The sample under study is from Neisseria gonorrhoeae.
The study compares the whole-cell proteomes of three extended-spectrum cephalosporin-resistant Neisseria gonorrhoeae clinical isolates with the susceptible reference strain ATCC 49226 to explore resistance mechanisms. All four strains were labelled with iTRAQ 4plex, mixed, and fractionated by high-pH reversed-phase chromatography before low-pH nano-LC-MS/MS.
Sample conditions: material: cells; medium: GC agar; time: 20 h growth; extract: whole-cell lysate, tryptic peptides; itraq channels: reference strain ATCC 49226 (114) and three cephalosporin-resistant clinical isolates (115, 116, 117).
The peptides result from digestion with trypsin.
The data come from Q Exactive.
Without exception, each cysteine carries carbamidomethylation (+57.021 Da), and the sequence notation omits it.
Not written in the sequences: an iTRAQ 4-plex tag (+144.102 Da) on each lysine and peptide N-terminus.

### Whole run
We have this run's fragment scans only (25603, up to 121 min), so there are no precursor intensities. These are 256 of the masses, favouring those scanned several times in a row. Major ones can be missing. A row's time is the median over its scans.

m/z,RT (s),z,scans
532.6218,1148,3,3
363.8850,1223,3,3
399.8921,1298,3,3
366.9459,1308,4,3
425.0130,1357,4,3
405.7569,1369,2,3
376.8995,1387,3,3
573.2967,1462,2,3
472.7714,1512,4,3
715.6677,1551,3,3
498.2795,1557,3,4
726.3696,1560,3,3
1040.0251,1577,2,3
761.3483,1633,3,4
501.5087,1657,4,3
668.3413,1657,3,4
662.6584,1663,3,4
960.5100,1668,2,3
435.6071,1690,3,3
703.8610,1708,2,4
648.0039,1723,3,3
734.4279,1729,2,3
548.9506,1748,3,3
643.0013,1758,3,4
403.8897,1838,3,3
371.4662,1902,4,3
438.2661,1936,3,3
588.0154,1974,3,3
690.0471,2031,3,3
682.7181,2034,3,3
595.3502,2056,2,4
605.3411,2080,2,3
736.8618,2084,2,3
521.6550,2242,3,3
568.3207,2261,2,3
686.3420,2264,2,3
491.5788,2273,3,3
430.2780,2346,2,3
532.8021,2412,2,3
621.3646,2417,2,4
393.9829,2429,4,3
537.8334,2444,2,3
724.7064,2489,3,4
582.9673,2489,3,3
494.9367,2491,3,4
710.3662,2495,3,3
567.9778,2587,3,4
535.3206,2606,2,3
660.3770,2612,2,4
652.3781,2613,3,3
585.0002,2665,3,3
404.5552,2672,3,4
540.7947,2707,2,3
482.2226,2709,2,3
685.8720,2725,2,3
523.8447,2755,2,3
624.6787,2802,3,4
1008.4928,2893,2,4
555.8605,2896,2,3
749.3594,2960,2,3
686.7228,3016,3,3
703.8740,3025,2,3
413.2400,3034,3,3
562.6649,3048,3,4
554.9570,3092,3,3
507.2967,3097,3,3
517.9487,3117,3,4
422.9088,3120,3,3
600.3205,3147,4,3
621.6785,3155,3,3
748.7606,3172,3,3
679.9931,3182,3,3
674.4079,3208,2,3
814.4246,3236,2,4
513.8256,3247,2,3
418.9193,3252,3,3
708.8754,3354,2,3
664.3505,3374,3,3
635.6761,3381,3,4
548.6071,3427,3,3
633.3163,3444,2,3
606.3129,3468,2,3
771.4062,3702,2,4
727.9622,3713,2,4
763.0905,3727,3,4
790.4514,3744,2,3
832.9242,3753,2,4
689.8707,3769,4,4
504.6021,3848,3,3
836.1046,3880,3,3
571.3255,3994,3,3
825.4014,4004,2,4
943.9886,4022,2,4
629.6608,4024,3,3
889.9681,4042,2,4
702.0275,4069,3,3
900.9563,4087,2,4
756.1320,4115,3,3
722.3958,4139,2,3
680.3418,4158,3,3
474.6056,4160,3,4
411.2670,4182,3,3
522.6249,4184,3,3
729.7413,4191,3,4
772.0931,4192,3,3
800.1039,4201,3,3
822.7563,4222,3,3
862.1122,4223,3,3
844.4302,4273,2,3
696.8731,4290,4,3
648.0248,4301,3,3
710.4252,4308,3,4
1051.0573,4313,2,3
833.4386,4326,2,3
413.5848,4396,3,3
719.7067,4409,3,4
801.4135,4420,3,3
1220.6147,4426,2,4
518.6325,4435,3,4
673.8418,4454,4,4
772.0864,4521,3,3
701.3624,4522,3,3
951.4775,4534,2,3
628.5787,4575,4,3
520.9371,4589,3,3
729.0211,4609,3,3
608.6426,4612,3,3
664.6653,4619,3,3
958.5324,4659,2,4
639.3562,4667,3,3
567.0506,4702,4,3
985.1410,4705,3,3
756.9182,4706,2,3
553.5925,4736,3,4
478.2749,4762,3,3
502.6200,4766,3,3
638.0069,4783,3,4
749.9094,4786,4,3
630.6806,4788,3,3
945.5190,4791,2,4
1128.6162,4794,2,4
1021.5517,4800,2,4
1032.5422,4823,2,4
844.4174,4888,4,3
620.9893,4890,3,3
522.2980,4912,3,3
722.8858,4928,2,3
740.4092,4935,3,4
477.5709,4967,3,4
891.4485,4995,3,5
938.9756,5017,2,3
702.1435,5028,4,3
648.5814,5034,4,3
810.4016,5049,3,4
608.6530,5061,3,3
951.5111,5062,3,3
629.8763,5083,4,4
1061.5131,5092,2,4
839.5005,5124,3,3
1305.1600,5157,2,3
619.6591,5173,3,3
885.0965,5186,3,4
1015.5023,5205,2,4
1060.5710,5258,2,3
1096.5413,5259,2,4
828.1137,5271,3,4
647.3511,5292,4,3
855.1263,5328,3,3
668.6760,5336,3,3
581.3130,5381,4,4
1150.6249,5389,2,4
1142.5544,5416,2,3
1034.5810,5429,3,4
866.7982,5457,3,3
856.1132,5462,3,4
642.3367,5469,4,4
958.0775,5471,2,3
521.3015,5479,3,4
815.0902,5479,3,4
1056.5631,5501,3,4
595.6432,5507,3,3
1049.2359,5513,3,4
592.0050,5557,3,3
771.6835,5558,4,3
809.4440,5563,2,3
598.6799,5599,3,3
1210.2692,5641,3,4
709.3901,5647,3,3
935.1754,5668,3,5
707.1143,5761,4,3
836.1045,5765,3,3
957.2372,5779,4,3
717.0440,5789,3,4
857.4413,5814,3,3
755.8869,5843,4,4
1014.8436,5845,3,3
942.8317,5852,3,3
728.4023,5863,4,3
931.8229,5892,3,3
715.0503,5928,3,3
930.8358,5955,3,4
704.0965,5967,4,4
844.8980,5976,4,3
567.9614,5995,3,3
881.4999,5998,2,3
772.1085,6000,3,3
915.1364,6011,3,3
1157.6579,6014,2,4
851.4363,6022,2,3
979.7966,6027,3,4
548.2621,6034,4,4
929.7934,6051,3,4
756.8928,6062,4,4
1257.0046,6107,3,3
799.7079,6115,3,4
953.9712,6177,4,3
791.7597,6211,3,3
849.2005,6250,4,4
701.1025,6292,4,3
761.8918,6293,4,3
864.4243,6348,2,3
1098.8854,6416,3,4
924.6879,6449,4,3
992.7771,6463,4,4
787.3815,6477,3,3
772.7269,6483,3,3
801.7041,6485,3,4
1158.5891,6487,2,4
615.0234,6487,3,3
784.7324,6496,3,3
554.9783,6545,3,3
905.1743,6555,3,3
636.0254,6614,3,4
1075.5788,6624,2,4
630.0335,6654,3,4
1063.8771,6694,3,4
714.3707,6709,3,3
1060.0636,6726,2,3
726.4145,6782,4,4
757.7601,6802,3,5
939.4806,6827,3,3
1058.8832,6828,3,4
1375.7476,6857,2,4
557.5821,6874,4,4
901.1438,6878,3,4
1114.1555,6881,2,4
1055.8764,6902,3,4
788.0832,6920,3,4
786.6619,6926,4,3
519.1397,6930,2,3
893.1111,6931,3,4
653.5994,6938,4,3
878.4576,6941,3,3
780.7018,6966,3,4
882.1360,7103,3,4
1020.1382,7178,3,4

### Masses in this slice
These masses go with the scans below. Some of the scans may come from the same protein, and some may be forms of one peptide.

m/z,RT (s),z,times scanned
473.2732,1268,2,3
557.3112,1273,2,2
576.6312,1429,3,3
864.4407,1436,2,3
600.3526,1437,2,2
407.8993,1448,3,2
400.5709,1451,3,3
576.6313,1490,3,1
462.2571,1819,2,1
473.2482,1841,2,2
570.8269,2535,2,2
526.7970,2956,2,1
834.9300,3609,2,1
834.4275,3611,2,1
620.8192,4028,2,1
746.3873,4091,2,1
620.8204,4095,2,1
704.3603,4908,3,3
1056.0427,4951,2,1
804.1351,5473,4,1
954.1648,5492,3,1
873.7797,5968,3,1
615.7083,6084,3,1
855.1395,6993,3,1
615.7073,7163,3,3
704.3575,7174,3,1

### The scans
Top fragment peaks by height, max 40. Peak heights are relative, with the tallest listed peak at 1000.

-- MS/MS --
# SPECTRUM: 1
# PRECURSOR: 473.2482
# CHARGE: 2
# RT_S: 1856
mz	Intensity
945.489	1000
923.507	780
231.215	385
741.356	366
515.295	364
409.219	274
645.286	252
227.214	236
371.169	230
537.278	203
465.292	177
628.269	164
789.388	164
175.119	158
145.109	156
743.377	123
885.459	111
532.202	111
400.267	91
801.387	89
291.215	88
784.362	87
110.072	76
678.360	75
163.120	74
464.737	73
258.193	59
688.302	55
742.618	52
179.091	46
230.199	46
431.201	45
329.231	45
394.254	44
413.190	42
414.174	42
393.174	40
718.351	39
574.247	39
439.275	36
Possible identities:
* IAADYAR + a sodium ion in place of a proton (+21.982 Da) (site open), strong
Source protein: Opacity protein opA67 (Q05034) (or a close relative)
Explained peaks:
- 175.119: y1 +R
- 409.219: y3 +YA
- 688.302: y6 +AAD[Cation:Na]
- 258.193: b1 +I
- 329.231: b2 +A
- 400.267: b3 +A
- 537.278: b4 +D[Cation:Na]
- 230.199: a1
- 464.737: precursor-NH3++
- 945.489: precursor
- 145.109: whole tag

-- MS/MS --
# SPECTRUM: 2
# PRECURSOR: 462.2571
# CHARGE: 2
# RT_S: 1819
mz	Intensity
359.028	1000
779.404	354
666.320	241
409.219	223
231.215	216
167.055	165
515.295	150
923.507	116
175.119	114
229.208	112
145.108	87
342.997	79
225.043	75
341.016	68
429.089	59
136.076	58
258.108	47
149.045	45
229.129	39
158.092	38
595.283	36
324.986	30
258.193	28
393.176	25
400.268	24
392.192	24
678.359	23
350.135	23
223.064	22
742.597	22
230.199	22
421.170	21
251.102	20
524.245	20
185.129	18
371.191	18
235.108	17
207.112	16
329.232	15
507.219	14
Compared with scan 1, this peptide measures about 21.98 Da lighter. The peaks in common include that scan's b1, b2, b3, y1 and y3. Moved by the same mass: scan 1's b4 to 515.295, y6 to 666.320.
Possible identities:
* IAADYAR, very strong
Source protein: Opacity protein opA67 (Q05034) (or a close relative)
Explained peaks:
- 175.119: y1 +R
- 409.219: y3 +YA
- 524.245: y4 +D
- 595.283: y5 +A
- 666.320: y6 +A
- 258.193: b1 +I
- 329.232: b2 +A
- 400.268: b3 +A
- 515.295: b4 +D
- 678.359: b5 +Y
- 158.092: y1-NH3
- 229.129: y2-NH3
- 392.192: y3-NH3
- 507.219: y4-NH3
- 230.199: a1
- 923.507: precursor
- 258.108: AAD internal
- 350.135: ADY internal
- 421.170: AADY internal
- 136.076: imm Y
- 145.108: whole tag

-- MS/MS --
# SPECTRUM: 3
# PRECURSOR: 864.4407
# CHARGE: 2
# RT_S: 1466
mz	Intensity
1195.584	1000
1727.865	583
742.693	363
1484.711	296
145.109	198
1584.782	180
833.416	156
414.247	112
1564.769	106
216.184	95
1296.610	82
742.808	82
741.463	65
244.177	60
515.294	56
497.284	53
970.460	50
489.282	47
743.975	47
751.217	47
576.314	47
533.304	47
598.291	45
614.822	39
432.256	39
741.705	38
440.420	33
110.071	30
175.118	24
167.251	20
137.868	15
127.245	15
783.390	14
Possible identities:
* VSTTPGAHQESNSIR, very strong
Source protein: a variant or close relative of Opacity protein opA67 (Q05034)
Explained peaks:
- 175.118: y1 +R
- 489.282: y4 +NSI
- 576.314: y5 +S
- 833.416: y7 +QE
- 970.460: y8 +H
- 1195.584: y11 +PGA
- 598.291: y11++
- 1296.610: y12 +T
- 1484.711: y14 +ST
- 244.177: b1 +V
- 432.256: b3 +ST
- 533.304: b4 +T
- 414.247: b3-H2O
- 515.294: b4-H2O
- 216.184: a1
- 110.071: imm H
- 145.109: whole tag

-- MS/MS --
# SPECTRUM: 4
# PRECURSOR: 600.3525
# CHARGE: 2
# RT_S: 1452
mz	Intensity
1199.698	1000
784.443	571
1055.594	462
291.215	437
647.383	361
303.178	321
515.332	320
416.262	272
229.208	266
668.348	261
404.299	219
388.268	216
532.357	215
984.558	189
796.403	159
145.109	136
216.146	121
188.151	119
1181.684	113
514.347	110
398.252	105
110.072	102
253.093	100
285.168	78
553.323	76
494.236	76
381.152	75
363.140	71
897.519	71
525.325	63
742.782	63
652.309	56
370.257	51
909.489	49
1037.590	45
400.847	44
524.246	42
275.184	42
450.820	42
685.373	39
Possible identities:
* ASIHDQIK, very strong
Source protein: Glutaredoxin (grxD, A0A1D3ENC5)
Explained peaks:
- 291.215: y1 +K
- 404.299: y2 +I
- 532.357: y3 +Q
- 647.383: y4 +D
- 784.443: y5 +H
- 897.519: y6 +I
- 984.558: y7 +S
- 216.146: b1 +A
- 303.178: b2 +S
- 416.262: b3 +I
- 553.323: b4 +H
- 668.348: b5 +D
- 796.403: b6 +Q
- 909.489: b7 +I
- 514.347: y3-H2O
- 515.332: y3-NH3
- 285.168: b2-H2O
- 398.252: b3-H2O
- 188.151: a1
- 275.184: a2
- 388.268: a3
- 525.325: a4
- 1199.698: precursor
- 253.093: HD internal
- 381.152: HDQ internal
- 494.236: IHDQ internal
- 110.072: imm H
- 145.109: whole tag

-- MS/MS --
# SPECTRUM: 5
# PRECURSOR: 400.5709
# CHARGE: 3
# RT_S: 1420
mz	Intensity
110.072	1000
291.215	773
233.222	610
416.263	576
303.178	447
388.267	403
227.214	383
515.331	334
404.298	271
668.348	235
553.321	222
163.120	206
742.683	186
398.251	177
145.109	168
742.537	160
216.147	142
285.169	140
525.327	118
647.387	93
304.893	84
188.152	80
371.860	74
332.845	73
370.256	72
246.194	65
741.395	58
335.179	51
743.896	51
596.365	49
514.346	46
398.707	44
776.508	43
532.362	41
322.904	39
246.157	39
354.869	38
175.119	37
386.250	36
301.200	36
The same neutral mass as scan 4, at another charge. Recurring here: that scan's b2, b3, b4, b5, y1, y2, y3 and y4.
Possible identities:
* ASIHDQIK, very strong
Source protein: Glutaredoxin (grxD, A0A1D3ENC5)
Explained peaks:
- 291.215: y1 +K
- 404.298: y2 +I
- 532.362: y3 +Q
- 647.387: y4 +D
- 216.147: b1 +A
- 303.178: b2 +S
- 416.263: b3 +I
- 553.321: b4 +H
- 668.348: b5 +D
- 398.707: b6++ +Q
- 514.346: y3-H2O
- 515.331: y3-NH3
- 285.169: b2-H2O
- 398.251: b3-H2O
- 188.152: a1
- 388.267: a3
- 525.327: a4
- 110.072: imm H
- 145.109: whole tag

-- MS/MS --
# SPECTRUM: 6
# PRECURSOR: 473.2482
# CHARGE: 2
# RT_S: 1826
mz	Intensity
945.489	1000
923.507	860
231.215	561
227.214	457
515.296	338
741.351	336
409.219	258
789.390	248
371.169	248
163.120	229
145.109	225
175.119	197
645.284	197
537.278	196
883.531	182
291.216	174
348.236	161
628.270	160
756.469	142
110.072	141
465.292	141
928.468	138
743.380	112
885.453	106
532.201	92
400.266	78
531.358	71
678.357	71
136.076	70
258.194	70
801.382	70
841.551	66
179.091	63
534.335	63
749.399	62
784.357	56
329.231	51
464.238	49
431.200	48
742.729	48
Possible identities:
* IAADYAR plus a sodium ion in place of a proton (+21.982 Da), site not determined, weak
Source protein: Opacity protein opA67 (Q05034) (or a close relative), if the peptide is right
Explained peaks:
- 175.119: y1 +R
- 409.219: y3 +YA
- 258.194: b1 +I
- 329.231: b2 +A
- 400.266: b3 +A
- 537.278: b4 +D[Cation:Na]
- 464.238: precursor-H2O++
- 945.489: precursor
- 136.076: imm Y
- 145.109: whole tag

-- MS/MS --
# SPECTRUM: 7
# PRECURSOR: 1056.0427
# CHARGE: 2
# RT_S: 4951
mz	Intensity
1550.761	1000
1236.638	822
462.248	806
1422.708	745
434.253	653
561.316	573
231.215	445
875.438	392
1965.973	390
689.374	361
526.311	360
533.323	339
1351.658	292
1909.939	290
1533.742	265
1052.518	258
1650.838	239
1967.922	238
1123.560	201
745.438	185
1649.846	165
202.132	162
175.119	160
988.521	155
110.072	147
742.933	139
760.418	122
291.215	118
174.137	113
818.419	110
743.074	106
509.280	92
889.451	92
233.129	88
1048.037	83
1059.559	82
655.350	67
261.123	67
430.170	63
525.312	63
Possible identities:
* GPYVQADLAYAYEHITR, very strong
Source protein: a variant or close relative of Opacity protein opA67 (Q05034)
Explained peaks:
- 175.119: y1 +R
- 526.311: y4 +HIT
- 655.350: y5 +E
- 818.419: y6 +Y
- 889.451: y7 +A
- 1052.518: y8 +Y
- 1123.560: y9 +A
- 1236.638: y10 +L
- 1351.658: y11 +D
- 1422.708: y12 +A
- 1550.761: y13 +Q
- 1649.846: y14 +V
- 1909.939: y16 +PY
- 202.132: b1 +G
- 462.248: b3 +PY
- 561.316: b4 +V
- 689.374: b5 +Q
- 760.418: b6 +A
- 875.438: b7 +D
- 988.521: b8 +L
- 1059.559: b9 +A
- 509.280: y4-NH3
- 1533.742: y13-NH3
- 174.137: a1
- 434.253: a3
- 533.323: a4
- 233.129: PY-CO internal
- 261.123: PY internal
- 430.170: YEH internal
- 110.072: imm H
- 1650.838: y14 13C

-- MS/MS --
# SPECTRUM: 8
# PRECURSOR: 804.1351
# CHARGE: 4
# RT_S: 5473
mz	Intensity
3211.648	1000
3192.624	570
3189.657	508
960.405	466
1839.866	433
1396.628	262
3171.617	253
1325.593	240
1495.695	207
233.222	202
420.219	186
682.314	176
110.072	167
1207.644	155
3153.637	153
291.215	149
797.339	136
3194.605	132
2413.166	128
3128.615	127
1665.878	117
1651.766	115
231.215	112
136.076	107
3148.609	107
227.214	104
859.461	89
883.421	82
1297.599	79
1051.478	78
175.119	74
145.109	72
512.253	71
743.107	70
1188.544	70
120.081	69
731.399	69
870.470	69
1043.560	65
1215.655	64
Possible identities:
* TEHQENGTFHAVSSLGLSTIYDFDTGSR, strong
Source protein: a variant or close relative of Opacity protein opA67 (Q05034)
Explained peaks:
- 175.119: y1 +R
- 420.219: y4 +TGS
- 682.314: y6 +FD
- 797.339: y7 +D
- 960.405: y8 +Y
- 512.253: b3 +TEH
- 1188.544: b9
- 1325.593: b10 +H
- 1396.628: b11 +A
- 1495.695: b12 +V
- 1839.866: b16
- 1651.766: b14-H2O
- 883.421: b15-NH3++
- 1297.599: a10
- 110.072: imm H
- 120.081: imm F
- 136.076: imm Y
- 145.109: whole tag

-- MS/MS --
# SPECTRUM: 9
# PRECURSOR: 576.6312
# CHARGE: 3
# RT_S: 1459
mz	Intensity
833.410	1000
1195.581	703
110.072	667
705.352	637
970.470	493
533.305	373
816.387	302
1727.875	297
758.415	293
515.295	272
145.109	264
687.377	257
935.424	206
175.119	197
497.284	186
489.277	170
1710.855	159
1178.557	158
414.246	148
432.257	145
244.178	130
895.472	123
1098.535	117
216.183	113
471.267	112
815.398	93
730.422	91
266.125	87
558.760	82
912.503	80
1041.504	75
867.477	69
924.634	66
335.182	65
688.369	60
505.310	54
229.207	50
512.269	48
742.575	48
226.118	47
Same neutral mass as scan 3, at another charge and at about the same time. Recurring here: that scan's b1, b3, b4, y1, y4, y7, y8 and y11.
Possible identities:
* VSTTPGAHQESNSIR, very strong
Source protein: a variant or close relative of Opacity protein opA67 (Q05034)
Explained peaks:
- 175.119: y1 +R
- 489.277: y4 +NSI
- 705.352: y6 +ES
- 833.410: y7 +Q
- 970.470: y8 +H
- 1041.504: y9 +A
- 1098.535: y10 +G
- 1195.581: y11 +P
- 244.178: b1 +V
- 432.257: b3 +ST
- 533.305: b4 +T
- 687.377: b6 +PG
- 758.415: b7 +A
- 895.472: b8 +H
- 512.269: b9++ +Q
- 471.267: y4-H2O
- 815.398: y7-H2O
- 816.387: y7-NH3
- 1178.557: y11-NH3
- 414.246: b3-H2O
- 515.295: b4-H2O
- 216.183: a1
- 505.310: a4
- 730.422: a7
- 867.477: a8
- 1727.875: precursor
- 226.118: PGA internal
- 266.125: HQ internal
- 110.072: imm H
- 145.109: whole tag

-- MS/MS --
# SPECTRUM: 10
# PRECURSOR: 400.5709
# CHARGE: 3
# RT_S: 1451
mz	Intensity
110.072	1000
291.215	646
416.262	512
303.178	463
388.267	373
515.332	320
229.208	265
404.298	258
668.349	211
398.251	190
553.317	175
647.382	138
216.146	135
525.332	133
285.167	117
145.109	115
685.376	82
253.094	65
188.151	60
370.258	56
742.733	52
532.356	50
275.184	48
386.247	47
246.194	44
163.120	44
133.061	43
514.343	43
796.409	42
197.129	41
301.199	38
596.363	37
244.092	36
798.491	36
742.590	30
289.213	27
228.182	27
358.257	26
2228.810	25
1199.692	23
Same precursor as scan 5. Shared peaks include that scan's b2, b3, b4, b5, y1, y2, y3 and y4.
Possible identities:
* ASIHDQIK, very strong
Source protein: Glutaredoxin (grxD, A0A1D3ENC5)
Explained peaks:
- 291.215: y1 +K
- 404.298: y2 +I
- 532.356: y3 +Q
- 647.382: y4 +D
- 216.146: b1 +A
- 303.178: b2 +S
- 416.262: b3 +I
- 553.317: b4 +H
- 668.349: b5 +D
- 796.409: b6 +Q
- 514.343: y3-H2O
- 515.332: y3-NH3
- 285.167: b2-H2O
- 398.251: b3-H2O
- 188.151: a1
- 275.184: a2
- 388.267: a3
- 1199.692: precursor
- 244.092: DQ internal
- 253.094: HD internal
- 110.072: imm H
- 145.109: whole tag

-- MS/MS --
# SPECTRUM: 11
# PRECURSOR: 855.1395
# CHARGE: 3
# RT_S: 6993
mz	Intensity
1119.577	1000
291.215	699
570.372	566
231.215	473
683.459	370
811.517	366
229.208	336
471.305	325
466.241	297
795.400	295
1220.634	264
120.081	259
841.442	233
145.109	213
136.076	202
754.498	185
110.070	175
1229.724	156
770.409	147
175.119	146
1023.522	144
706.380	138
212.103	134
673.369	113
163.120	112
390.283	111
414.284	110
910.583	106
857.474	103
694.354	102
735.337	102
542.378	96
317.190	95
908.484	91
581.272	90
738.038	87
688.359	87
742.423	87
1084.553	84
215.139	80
Possible identities:
* VGLGVIAGVGFDITPNLTLDAGYR picked at isotope +1, very strong
Source protein: Opacity protein opA67 (Q05034)
Explained peaks:
- 175.119: y1 +R
- 466.241: y4 +AGY
- 581.272: y5 +D
- 694.354: y6 +L
- 795.400: y7 +T
- 908.484: y8 +L
- 1119.577: y10 +PN
- 1220.634: y11 +T
- 414.284: b3 +VGL
- 471.305: b4 +G
- 570.372: b5 +V
- 683.459: b6 +I
- 754.498: b7 +A
- 811.517: b8 +G
- 910.583: b9 +V
- 542.378: a5
- 212.103: PN internal
- 215.139: IT internal
- 120.081: imm F
- 136.076: imm Y
- 145.109: whole tag

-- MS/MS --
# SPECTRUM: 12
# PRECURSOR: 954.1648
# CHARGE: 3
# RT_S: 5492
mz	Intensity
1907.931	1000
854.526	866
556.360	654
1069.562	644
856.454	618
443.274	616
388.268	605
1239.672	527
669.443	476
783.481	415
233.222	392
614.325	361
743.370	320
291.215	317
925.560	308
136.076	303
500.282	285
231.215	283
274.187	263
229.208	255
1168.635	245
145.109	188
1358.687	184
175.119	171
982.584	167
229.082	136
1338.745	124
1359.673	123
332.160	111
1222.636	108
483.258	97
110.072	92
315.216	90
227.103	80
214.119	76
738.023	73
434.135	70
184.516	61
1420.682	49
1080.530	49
Possible identities:
* AVQILNAAGCTDYVAVNVLENPEVR picked at isotope +1, very strong
Source protein: Glutaredoxin (grxD, A0A1D3ENC5)
Explained peaks:
- 175.119: y1 +R
- 274.187: y2 +V
- 500.282: y4 +PE
- 614.325: y5 +N
- 743.370: y6 +E
- 856.454: y7 +L
- 1069.562: y9 +NV
- 1168.635: y10 +V
- 1239.672: y11 +A
- 1338.745: y12 +V
- 315.216: b2 +AV
- 443.274: b3 +Q
- 556.360: b4 +I
- 669.443: b5 +L
- 783.481: b6 +N
- 854.526: b7 +A
- 925.560: b8 +A
- 982.584: b9 +G
- 1358.687: b12 +CTD
- 483.258: y4-NH3
- 1222.636: y11-NH3
- 214.119: VN internal
- 227.103: PE internal
- 434.135: GCTD internal
- 136.076: imm Y
- 145.109: whole tag

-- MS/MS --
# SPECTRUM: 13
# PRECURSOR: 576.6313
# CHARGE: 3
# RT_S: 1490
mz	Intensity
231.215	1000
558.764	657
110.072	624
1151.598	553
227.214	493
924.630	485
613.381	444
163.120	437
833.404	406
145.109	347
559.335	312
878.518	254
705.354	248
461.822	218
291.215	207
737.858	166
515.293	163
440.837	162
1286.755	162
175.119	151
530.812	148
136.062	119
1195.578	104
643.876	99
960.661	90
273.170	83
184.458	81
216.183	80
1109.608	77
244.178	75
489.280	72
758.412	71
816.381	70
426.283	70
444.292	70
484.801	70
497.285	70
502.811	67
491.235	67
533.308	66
Same precursor as scan 9. Recurring here: that scan's b1, b4, b7, y1, y4, y6, y7 and y11.
Possible identities:
* VSTTPGAHQESNSIR, very strong
Source protein: a variant or close relative of Opacity protein opA67 (Q05034)
Explained peaks:
- 175.119: y1 +R
- 489.280: y4 +NSI
- 705.354: y6 +ES
- 833.404: y7 +Q
- 1195.578: y11
- 244.178: b1 +V
- 533.308: b4 +STT
- 758.412: b7 +PGA
- 816.381: y7-NH3
- 515.293: b4-H2O
- 216.183: a1
- 491.235: PGAHQ internal
- 110.072: imm H
- 145.109: whole tag

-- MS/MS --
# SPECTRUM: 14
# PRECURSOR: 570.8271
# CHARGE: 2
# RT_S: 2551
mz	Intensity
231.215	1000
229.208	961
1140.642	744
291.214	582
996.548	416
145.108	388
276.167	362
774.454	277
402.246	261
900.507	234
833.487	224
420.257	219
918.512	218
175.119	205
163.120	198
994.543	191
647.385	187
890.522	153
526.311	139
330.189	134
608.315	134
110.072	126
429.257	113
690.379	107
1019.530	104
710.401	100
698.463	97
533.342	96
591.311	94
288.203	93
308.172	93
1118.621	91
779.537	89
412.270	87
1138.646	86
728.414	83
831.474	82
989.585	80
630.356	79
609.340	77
Possible identities:
* YSVNIEK, very strong
Source protein: a variant or close relative of Opacity protein opA67 (Q05034)
Explained peaks:
- 291.214: y1 +K
- 420.257: y2 +E
- 533.342: y3 +I
- 647.385: y4 +N
- 833.487: y6 +SV
- 308.172: b1 +Y
- 608.315: b4 +SVN
- 402.246: y2-H2O
- 630.356: y4-NH3
- 1140.642: precursor
- 145.108: whole tag

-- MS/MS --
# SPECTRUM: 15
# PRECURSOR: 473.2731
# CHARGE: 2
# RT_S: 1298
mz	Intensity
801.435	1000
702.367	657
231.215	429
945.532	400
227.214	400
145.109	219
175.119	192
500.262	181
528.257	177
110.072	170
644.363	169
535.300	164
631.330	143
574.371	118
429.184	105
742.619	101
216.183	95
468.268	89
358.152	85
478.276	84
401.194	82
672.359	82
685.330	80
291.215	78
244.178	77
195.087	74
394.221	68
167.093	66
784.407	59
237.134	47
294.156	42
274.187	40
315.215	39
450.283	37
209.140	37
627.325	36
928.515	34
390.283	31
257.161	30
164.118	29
Possible identities:
* VAYGHVR, very strong
Source protein: Opacity protein opA67 (Q05034) (or a close relative)
Explained peaks:
- 175.119: y1 +R
- 274.187: y2 +V
- 468.268: y4 +GH
- 631.330: y5 +Y
- 702.367: y6 +A
- 244.178: b1 +V
- 315.215: b2 +A
- 478.276: b3 +Y
- 535.300: b4 +G
- 672.359: b5 +H
- 257.161: y2-NH3
- 394.221: y3-NH3
- 216.183: a1
- 450.283: a3
- 644.363: a5
- 945.532: precursor
- 294.156: GHV internal
- 358.152: YGH internal
- 110.072: imm H
- 145.109: whole tag

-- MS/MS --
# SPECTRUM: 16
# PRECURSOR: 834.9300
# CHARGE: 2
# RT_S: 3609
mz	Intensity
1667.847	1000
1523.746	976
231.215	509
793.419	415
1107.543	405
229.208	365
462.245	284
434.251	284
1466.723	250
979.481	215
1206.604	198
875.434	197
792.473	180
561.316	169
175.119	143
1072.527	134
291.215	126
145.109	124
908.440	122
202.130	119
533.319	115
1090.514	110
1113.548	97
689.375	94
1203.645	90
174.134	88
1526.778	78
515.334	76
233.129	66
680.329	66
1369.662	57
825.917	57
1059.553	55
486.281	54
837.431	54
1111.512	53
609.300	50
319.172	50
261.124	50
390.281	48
Possible identities:
* GPYVQADLAYAAER picked at isotope +1, very strong
Source protein: Opacity protein opA67 (Q05034) (or a close relative)
Explained peaks:
- 175.119: y1 +R
- 609.300: y5
- 680.329: y6 +A
- 793.419: y7 +L
- 908.440: y8 +D
- 979.481: y9 +A
- 1107.543: y10 +Q
- 1206.604: y11 +V
- 1369.662: y12 +Y
- 1466.723: y13 +P
- 202.130: b1 +G
- 462.245: b3 +PY
- 561.316: b4 +V
- 689.375: b5 +Q
- 875.434: b7 +AD
- 1059.553: b9 +LA
- 1090.514: y10-NH3
- 174.134: a1
- 434.251: a3
- 533.319: a4
- 825.917: precursor-NH3++
- 1667.847: precursor
- 233.129: PY-CO internal
- 261.124: PY internal
- 145.109: whole tag

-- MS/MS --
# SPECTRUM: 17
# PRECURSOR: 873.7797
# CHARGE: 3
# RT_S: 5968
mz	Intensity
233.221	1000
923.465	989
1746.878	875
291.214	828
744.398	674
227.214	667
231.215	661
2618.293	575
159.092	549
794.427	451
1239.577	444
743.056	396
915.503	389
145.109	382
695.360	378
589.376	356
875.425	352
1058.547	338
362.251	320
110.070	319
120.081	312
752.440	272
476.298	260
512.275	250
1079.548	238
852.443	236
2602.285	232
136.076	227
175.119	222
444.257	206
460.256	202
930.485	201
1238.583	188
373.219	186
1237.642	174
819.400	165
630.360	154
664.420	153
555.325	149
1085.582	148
Possible identities: unassigned

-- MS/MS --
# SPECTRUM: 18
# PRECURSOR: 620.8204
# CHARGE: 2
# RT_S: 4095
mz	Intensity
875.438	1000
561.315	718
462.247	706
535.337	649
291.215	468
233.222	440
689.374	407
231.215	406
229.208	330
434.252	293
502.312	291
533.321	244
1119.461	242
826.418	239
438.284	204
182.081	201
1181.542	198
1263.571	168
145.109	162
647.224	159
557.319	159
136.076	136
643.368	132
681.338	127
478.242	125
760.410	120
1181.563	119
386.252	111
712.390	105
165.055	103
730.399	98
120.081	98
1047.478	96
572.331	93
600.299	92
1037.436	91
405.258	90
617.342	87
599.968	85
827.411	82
Relative to scan 7, the neutral mass is about 870.44 Da lighter. Shared peaks include scan 7's b3, b4, b5, b6 and b7.
Possible identities:
* GPYVQADLAY, very strong
Source protein: Opacity protein opA67 (Q05034) (or a close relative)
Explained peaks:
- 182.081: y1 +Y
- 462.247: b3 +GPY
- 561.315: b4 +V
- 689.374: b5 +Q
- 760.410: b6 +A
- 875.438: b7 +D
- 434.252: a3
- 533.321: a4
- 136.076: imm Y
- 145.109: whole tag

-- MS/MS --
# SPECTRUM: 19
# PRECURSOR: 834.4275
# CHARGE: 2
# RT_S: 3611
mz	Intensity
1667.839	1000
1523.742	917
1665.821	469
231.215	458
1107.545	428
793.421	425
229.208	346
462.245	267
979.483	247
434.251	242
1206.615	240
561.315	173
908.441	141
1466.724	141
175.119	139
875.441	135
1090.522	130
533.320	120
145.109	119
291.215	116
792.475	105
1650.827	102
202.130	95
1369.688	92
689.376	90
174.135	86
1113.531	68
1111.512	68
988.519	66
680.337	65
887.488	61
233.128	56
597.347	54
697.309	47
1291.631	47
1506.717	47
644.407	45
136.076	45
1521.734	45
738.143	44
Against scan 18, the neutral mass is about 427.21 Da heavier. Recurring here: that scan's b3, b4, b5 and b7.
Possible identities:
* GPYVQADLAYAAER, very strong
Source protein: Opacity protein opA67 (Q05034) (or a close relative)
Explained peaks:
- 175.119: y1 +R
- 680.337: y6
- 793.421: y7 +L
- 908.441: y8 +D
- 979.483: y9 +A
- 1107.545: y10 +Q
- 1206.615: y11 +V
- 1369.688: y12 +Y
- 1466.724: y13 +P
- 202.130: b1 +G
- 462.245: b3 +PY
- 561.315: b4 +V
- 689.376: b5 +Q
- 875.441: b7 +AD
- 988.519: b8 +L
- 1090.522: y10-NH3
- 174.135: a1
- 434.251: a3
- 533.320: a4
- 136.076: imm Y
- 145.109: whole tag

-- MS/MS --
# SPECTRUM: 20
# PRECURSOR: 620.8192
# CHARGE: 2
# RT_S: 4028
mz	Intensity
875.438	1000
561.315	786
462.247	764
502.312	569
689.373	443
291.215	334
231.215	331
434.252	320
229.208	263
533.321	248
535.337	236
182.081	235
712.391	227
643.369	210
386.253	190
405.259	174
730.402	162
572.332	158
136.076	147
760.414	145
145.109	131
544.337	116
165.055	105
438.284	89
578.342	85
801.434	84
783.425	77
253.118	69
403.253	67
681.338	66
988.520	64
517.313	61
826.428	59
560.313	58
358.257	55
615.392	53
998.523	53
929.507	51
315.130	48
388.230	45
The same precursor as scan 18. Recurring here: scan 18's b3, b4, b5, b6, b7 and y1.
Possible identities:
* GPYVQADLAY, very strong
Source protein: Opacity protein opA67 (Q05034) (or a close relative)
Explained peaks:
- 182.081: y1 +Y
- 253.118: y2 +A
- 462.247: b3 +GPY
- 561.315: b4 +V
- 689.373: b5 +Q
- 760.414: b6 +A
- 875.438: b7 +D
- 988.520: b8 +L
- 434.252: a3
- 533.321: a4
- 315.130: QAD internal
- 136.076: imm Y
- 145.109: whole tag

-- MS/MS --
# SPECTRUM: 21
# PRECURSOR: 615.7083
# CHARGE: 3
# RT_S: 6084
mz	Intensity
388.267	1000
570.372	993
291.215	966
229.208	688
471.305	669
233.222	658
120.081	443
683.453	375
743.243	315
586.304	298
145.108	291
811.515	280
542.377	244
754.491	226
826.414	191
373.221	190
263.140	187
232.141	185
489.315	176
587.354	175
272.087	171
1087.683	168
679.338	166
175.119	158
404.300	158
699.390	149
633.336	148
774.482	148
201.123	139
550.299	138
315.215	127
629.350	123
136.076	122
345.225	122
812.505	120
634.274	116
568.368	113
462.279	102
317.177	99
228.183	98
Possible identities:
* VGLGVIAGIGFDITPK, very strong
Source protein: a variant or close relative of Opacity protein opA67 (Q05034)
Explained peaks:
- 291.215: y1 +K
- 388.267: y2 +P
- 489.315: y3 +T
- 471.305: b4
- 570.372: b5 +V
- 683.453: b6 +I
- 754.491: b7 +A
- 811.515: b8 +G
- 542.377: a5
- 120.081: imm F
- 145.108: whole tag

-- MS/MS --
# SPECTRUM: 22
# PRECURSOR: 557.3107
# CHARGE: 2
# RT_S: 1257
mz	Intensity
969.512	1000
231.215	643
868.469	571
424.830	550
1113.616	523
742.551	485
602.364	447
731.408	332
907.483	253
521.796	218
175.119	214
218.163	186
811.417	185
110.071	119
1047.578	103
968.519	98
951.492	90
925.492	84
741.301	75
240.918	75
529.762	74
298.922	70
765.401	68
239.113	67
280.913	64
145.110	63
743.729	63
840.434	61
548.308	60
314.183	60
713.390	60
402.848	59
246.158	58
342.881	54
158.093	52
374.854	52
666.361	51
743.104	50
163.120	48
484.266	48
Possible identities:
* THEASLGVR, very strong
Source protein: Opacity protein opA67 (Q05034) (or a close relative)
Explained peaks:
- 175.119: y1 +R
- 602.364: y6
- 731.408: y7 +E
- 868.469: y8 +H
- 246.158: b1 +T
- 840.434: b7
- 158.093: y1-NH3
- 314.183: y3-NH3
- 713.390: y7-H2O
- 765.401: b6-H2O
- 218.163: a1
- 484.266: a3
- 548.308: precursor-H2O++
- 1113.616: precursor
- 110.071: imm H
- 145.110: whole tag

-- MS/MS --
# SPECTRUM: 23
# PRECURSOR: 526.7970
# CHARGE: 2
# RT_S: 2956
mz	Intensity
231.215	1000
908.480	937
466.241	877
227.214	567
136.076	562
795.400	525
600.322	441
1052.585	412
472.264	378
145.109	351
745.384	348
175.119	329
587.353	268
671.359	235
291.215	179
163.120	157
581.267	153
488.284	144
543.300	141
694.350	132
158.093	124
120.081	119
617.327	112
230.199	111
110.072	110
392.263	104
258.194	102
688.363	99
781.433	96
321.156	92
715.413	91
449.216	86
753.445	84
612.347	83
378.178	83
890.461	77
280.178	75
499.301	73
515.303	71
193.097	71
Possible identities:
* LTLDAGYR, very strong
Source protein: Opacity protein opA67 (Q05034) (or a close relative)
Explained peaks:
- 175.119: y1 +R
- 466.241: y4 +AGY
- 581.267: y5 +D
- 694.350: y6 +L
- 795.400: y7 +T
- 258.194: b1 +L
- 587.353: b4 +TLD
- 715.413: b6 +AG
- 158.093: y1-NH3
- 321.156: y2-NH3
- 378.178: y3-NH3
- 449.216: y4-NH3
- 230.199: a1
- 1052.585: precursor
- 136.076: imm Y
- 145.109: whole tag

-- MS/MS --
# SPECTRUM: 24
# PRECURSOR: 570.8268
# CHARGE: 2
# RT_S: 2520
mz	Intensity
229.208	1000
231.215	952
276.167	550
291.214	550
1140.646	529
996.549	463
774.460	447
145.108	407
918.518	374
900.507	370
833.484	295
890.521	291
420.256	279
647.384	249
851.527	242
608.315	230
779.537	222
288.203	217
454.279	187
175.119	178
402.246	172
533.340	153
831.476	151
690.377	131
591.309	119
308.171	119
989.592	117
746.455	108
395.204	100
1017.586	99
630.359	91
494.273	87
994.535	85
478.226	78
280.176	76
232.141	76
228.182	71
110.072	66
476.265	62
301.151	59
Same precursor as scan 14. Shared peaks include that scan's b1, b4, y1, y2, y3, y4 and y6.
Possible identities:
* YSVNIEK, very strong
Source protein: a variant or close relative of Opacity protein opA67 (Q05034)
Explained peaks:
- 291.214: y1 +K
- 420.256: y2 +E
- 533.340: y3 +I
- 647.384: y4 +N
- 746.455: y5 +V
- 833.484: y6 +S
- 308.171: b1 +Y
- 395.204: b2 +S
- 494.273: b3 +V
- 608.315: b4 +N
- 402.246: y2-H2O
- 630.359: y4-NH3
- 476.265: b3-H2O
- 280.176: a1
- 1140.646: precursor
- 301.151: SVN internal
- 145.108: whole tag
Probably co-isolated: IKEDGSVVISDTR/3 at m/z 569.65, with y1 175.119, y2 276.167, y4 478.226, y5 591.309, y6 690.377, b4 774.460, b5 831.476, b6 918.518, b7 1017.586

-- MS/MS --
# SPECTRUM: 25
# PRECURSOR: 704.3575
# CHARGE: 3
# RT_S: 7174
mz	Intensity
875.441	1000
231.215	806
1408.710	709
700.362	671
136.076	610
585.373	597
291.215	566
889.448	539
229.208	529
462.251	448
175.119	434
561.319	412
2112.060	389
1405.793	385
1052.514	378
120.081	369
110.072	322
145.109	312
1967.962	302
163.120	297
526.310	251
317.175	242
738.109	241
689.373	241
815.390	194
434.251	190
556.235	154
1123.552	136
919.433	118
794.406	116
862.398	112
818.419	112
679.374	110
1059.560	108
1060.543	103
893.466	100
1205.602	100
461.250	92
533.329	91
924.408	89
The same neutral mass as scan 7, at another charge, but 37 min later. The peaks in common include scan 7's b7, b9, y1, y4, y6, y7, y8 and y9.
Possible identities:
* GPYVQADLAYAYEHITR, very strong
Source protein: a variant or close relative of Opacity protein opA67 (Q05034)
Explained peaks:
- 175.119: y1 +R
- 526.310: y4 +HIT
- 818.419: y6 +YE
- 889.448: y7 +A
- 1052.514: y8 +Y
- 1123.552: y9 +A
- 462.251: b3 +GPY
- 561.319: b4 +V
- 689.373: b5 +Q
- 875.441: b7 +AD
- 1059.560: b9 +LA
- 1205.602: b10-NH3
- 434.251: a3
- 110.072: imm H
- 136.076: imm Y
- 145.109: whole tag

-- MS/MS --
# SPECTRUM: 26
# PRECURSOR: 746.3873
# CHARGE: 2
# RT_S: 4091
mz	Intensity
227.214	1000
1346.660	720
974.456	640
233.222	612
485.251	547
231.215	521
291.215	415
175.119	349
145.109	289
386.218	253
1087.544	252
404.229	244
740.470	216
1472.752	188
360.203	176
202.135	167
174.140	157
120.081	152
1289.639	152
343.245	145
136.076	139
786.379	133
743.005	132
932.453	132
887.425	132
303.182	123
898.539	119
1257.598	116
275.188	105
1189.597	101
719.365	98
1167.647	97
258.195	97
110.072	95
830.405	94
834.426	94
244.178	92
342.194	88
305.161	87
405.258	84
Possible identities:
* GTTISTVSDYFR picked at isotope +1, very strong
Source protein: Opacity protein opA67 (Q05034)
Explained peaks:
- 175.119: y1 +R
- 485.251: y3 +YF
- 786.379: y6 +VSD
- 887.425: y7 +T
- 974.456: y8 +S
- 1087.544: y9 +I
- 1289.639: y11 +TT
- 303.182: b2 +GT
- 404.229: b3 +T
- 305.161: y2-NH3
- 386.218: b3-H2O
- 120.081: imm F
- 136.076: imm Y
- 145.109: whole tag

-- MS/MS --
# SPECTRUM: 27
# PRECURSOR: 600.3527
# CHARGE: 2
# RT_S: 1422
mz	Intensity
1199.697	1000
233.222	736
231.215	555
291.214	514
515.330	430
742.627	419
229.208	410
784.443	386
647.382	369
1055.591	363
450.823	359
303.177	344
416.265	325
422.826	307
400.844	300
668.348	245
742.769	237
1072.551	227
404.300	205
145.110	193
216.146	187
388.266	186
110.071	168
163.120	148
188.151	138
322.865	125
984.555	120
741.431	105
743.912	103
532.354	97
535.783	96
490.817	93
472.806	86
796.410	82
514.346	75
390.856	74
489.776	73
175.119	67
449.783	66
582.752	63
The same neutral mass as scan 5, at another charge and at about the same time. The peaks in common include that scan's b1, b2, b3, b5, y1, y2, y3 and y4.
Possible identities:
* ASIHDQIK, very strong
Source protein: Glutaredoxin (grxD, A0A1D3ENC5)
Explained peaks:
- 291.214: y1 +K
- 404.300: y2 +I
- 532.354: y3 +Q
- 647.382: y4 +D
- 784.443: y5 +H
- 984.555: y7 +SI
- 216.146: b1 +A
- 303.177: b2 +S
- 416.265: b3 +I
- 668.348: b5 +HD
- 796.410: b6 +Q
- 514.346: y3-H2O
- 515.330: y3-NH3
- 188.151: a1
- 388.266: a3
- 1199.697: precursor
- 110.071: imm H
- 145.110: whole tag

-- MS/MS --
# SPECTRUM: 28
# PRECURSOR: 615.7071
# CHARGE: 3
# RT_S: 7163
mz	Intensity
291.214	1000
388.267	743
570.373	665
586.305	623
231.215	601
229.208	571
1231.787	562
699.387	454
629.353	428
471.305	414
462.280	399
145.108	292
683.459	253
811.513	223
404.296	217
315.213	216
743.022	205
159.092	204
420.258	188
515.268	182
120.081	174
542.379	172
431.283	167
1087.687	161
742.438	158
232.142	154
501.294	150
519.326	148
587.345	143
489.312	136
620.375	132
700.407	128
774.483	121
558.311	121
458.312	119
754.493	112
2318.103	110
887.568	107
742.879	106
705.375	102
The same precursor as scan 21, but 18 min later. The peaks in common include that scan's b4, b5, b6, b7, b8, y1, y2 and y3.
Possible identities:
* VGLGVIAGIGFDITPK, very strong
Source protein: a variant or close relative of Opacity protein opA67 (Q05034)
Explained peaks:
- 291.214: y1 +K
- 388.267: y2 +P
- 489.312: y3 +T
- 471.305: b4
- 570.373: b5 +V
- 683.459: b6 +I
- 754.493: b7 +A
- 811.513: b8 +G
- 542.379: a5
- 120.081: imm F
- 145.108: whole tag
Probably co-isolated: AVWQLEQGASVAGTNTGWGNK/4 at m/z 616.32, with b2 315.213, y3 462.280, b3 501.294, b4 629.353, y5 705.375, b5 742.438

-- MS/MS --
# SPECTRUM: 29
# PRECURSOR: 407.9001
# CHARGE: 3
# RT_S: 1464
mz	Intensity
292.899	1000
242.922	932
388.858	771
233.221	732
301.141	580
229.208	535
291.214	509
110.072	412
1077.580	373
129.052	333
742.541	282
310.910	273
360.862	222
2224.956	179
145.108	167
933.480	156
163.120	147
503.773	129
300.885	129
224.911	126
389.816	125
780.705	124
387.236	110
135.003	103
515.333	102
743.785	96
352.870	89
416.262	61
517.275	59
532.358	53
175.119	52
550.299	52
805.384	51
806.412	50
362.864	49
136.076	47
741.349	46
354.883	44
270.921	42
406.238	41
Possible identities:
* ASIHDQIK, carrying a sodium ion in place of a proton (+21.982 Da) at an undetermined site, weak
Source protein: Glutaredoxin (grxD, A0A1D3ENC5), if the peptide is right
Explained peaks:
- 291.214: y1 +K
- 532.358: y3 +QI
- 503.773: y7++
- 416.262: b3 +ASI
- 515.333: y3-NH3
- 110.072: imm H
- 145.108: whole tag

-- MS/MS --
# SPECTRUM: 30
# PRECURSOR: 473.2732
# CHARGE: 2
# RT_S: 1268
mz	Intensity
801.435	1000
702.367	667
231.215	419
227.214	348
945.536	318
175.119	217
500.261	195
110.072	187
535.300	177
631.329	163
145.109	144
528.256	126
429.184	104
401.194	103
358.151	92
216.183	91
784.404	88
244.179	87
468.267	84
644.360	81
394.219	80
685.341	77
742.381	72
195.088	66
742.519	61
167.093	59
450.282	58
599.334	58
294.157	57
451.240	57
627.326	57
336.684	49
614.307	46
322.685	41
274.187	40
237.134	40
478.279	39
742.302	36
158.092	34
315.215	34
The same precursor as scan 15. Recurring here: that scan's b2, b3, b4, y1, y2, y4, y5 and y6.
Possible identities:
* VAYGHVR, very strong
Source protein: Opacity protein opA67 (Q05034) (or a close relative)
Explained peaks:
- 175.119: y1 +R
- 274.187: y2 +V
- 468.267: y4 +GH
- 631.329: y5 +Y
- 702.367: y6 +A
- 244.179: b1 +V
- 315.215: b2 +A
- 478.279: b3 +Y
- 535.300: b4 +G
- 336.684: b5++ +H
- 158.092: y1-NH3
- 394.219: y3-NH3
- 451.240: y4-NH3
- 614.307: y5-NH3
- 685.341: y6-NH3
- 216.183: a1
- 450.282: a3
- 945.536: precursor
- 294.157: GHV internal
- 358.151: YGH internal
- 110.072: imm H
- 145.109: whole tag

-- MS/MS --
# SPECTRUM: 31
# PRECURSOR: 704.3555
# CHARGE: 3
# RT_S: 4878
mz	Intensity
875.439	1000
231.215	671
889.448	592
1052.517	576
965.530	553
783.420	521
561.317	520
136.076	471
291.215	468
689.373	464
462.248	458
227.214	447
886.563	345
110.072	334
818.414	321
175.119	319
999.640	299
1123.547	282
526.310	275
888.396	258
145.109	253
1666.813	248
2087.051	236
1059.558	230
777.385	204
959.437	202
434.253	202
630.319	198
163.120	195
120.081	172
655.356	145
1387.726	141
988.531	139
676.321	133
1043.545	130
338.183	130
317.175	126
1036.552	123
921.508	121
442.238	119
The same precursor as scan 25, but 38 min earlier. Shared peaks include scan 25's b7, b9, y1, y4, y6, y7, y8 and y9.
Possible identities:
* GPYVQADLAYAYEHITR, strong
Source protein: a variant or close relative of Opacity protein opA67 (Q05034)
Explained peaks:
- 175.119: y1 +R
- 526.310: y4 +HIT
- 655.356: y5 +E
- 818.414: y6 +Y
- 889.448: y7 +A
- 1052.517: y8 +Y
- 1123.547: y9 +A
- 462.248: b3 +GPY
- 561.317: b4 +V
- 689.373: b5 +Q
- 875.439: b7 +AD
- 988.531: b8 +L
- 1059.558: b9 +A
- 434.253: a3
- 110.072: imm H
- 136.076: imm Y
- 145.109: whole tag

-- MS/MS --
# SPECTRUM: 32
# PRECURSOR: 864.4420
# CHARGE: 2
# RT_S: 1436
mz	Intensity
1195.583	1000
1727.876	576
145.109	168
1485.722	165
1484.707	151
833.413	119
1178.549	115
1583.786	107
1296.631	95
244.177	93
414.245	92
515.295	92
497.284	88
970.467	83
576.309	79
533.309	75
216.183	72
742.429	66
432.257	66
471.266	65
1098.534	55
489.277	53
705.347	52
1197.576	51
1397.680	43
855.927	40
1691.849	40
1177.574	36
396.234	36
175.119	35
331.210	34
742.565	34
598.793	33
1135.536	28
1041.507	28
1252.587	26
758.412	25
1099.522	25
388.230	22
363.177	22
The same neutral mass as scan 9, at another charge and at about the same time. Recurring here: that scan's y1, y4, y6, y7, y8, y9, y10 and y11.
Possible identities:
* VSTTPGAHQESNSIR, very strong
Source protein: a variant or close relative of Opacity protein opA67 (Q05034)
Explained peaks:
- 175.119: y1 +R
- 489.277: y4 +NSI
- 576.309: y5 +S
- 705.347: y6 +E
- 833.413: y7 +Q
- 970.467: y8 +H
- 1041.507: y9 +A
- 1098.534: y10 +G
- 1195.583: y11 +P
- 1296.631: y12 +T
- 1397.680: y13 +T
- 1484.707: y14 +S
- 244.177: b1 +V
- 331.210: b2 +S
- 432.257: b3 +T
- 533.309: b4 +T
- 758.412: b7 +PGA
- 471.266: y4-H2O
- 1177.574: y11-H2O
- 1178.549: y11-NH3
- 414.245: b3-H2O
- 515.295: b4-H2O
- 216.183: a1
- 855.927: precursor-NH3++
- 1727.876: precursor
- 363.177: PGAH internal
- 145.109: whole tag
- 1485.722: y14 13C

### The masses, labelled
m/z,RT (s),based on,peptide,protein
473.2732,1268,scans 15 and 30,VAYGHVR,Opacity protein opA67 (Q05034) (or a close relative)
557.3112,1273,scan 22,THEASLGVR,Opacity protein opA67 (Q05034) (or a close relative)
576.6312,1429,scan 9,VSTTPGAHQESNSIR,a variant or close relative of Opacity protein opA67 (Q05034)
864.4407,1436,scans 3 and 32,VSTTPGAHQESNSIR,a variant or close relative of Opacity protein opA67 (Q05034)
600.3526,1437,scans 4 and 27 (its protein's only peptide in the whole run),ASIHDQIK,grxD (rests on one peptide)
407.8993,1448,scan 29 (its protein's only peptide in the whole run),ASIHDQIK with a sodium ion in place of a proton (+21.982 Da) (unlocalised) (only a guess),"grxD, if the peptide is right (rests on one peptide)"
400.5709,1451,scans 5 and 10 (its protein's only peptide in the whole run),ASIHDQIK,grxD (rests on one peptide)
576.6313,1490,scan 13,VSTTPGAHQESNSIR,a variant or close relative of Opacity protein opA67 (Q05034)
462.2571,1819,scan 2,IAADYAR,Opacity protein opA67 (Q05034) (or a close relative)
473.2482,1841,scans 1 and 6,"IAADYAR plus a sodium ion in place of a proton (+21.982 Da), site not determined",Opacity protein opA67 (Q05034) (or a close relative)
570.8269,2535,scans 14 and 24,YSVNIEK,a variant or close relative of Opacity protein opA67 (Q05034)
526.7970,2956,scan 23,LTLDAGYR,Opacity protein opA67 (Q05034) (or a close relative)
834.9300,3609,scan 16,GPYVQADLAYAAER picked at isotope +1,Opacity protein opA67 (Q05034) (or a close relative)
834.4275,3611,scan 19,GPYVQADLAYAAER,Opacity protein opA67 (Q05034) (or a close relative)
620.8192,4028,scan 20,GPYVQADLAY,Opacity protein opA67 (Q05034) (or a close relative)
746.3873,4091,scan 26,GTTISTVSDYFR picked at isotope +1,Opacity protein opA67 (Q05034)
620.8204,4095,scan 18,GPYVQADLAY,Opacity protein opA67 (Q05034) (or a close relative)
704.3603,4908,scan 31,GPYVQADLAYAYEHITR,a variant or close relative of Opacity protein opA67 (Q05034)
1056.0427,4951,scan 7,GPYVQADLAYAYEHITR,a variant or close relative of Opacity protein opA67 (Q05034)
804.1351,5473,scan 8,TEHQENGTFHAVSSLGLSTIYDFDTGSR,a variant or close relative of Opacity protein opA67 (Q05034)
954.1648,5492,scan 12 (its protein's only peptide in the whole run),AVQILNAAGCTDYVAVNVLENPEVR picked at isotope +1,grxD (rests on one peptide)
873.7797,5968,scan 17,unknown,-
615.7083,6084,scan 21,VGLGVIAGIGFDITPK,a variant or close relative of Opacity protein opA67 (Q05034)
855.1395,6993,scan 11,VGLGVIAGVGFDITPNLTLDAGYR picked at isotope +1,Opacity protein opA67 (Q05034)
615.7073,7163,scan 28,VGLGVIAGIGFDITPK,a variant or close relative of Opacity protein opA67 (Q05034)
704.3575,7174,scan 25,GPYVQADLAYAYEHITR,a variant or close relative of Opacity protein opA67 (Q05034)

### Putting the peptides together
- Scans 1, 2, 3, 7, 8, 9, 11, 13, 14, 15, 16, 18, 19, 20, 21, 22, 23, 24, 25, 26, 28, 30, 31 and 32: 13 peptides of Opacity protein opA67 (Q05034) or of its close relatives. Scan 6 may belong here too.
- Scans 4, 5, 10, 12 and 27: 2 peptides of Glutaredoxin (grxD, A0A1D3ENC5). These scans cover residues 2-9 and 36-60 of its 103 residues. Scan 29 may belong here too.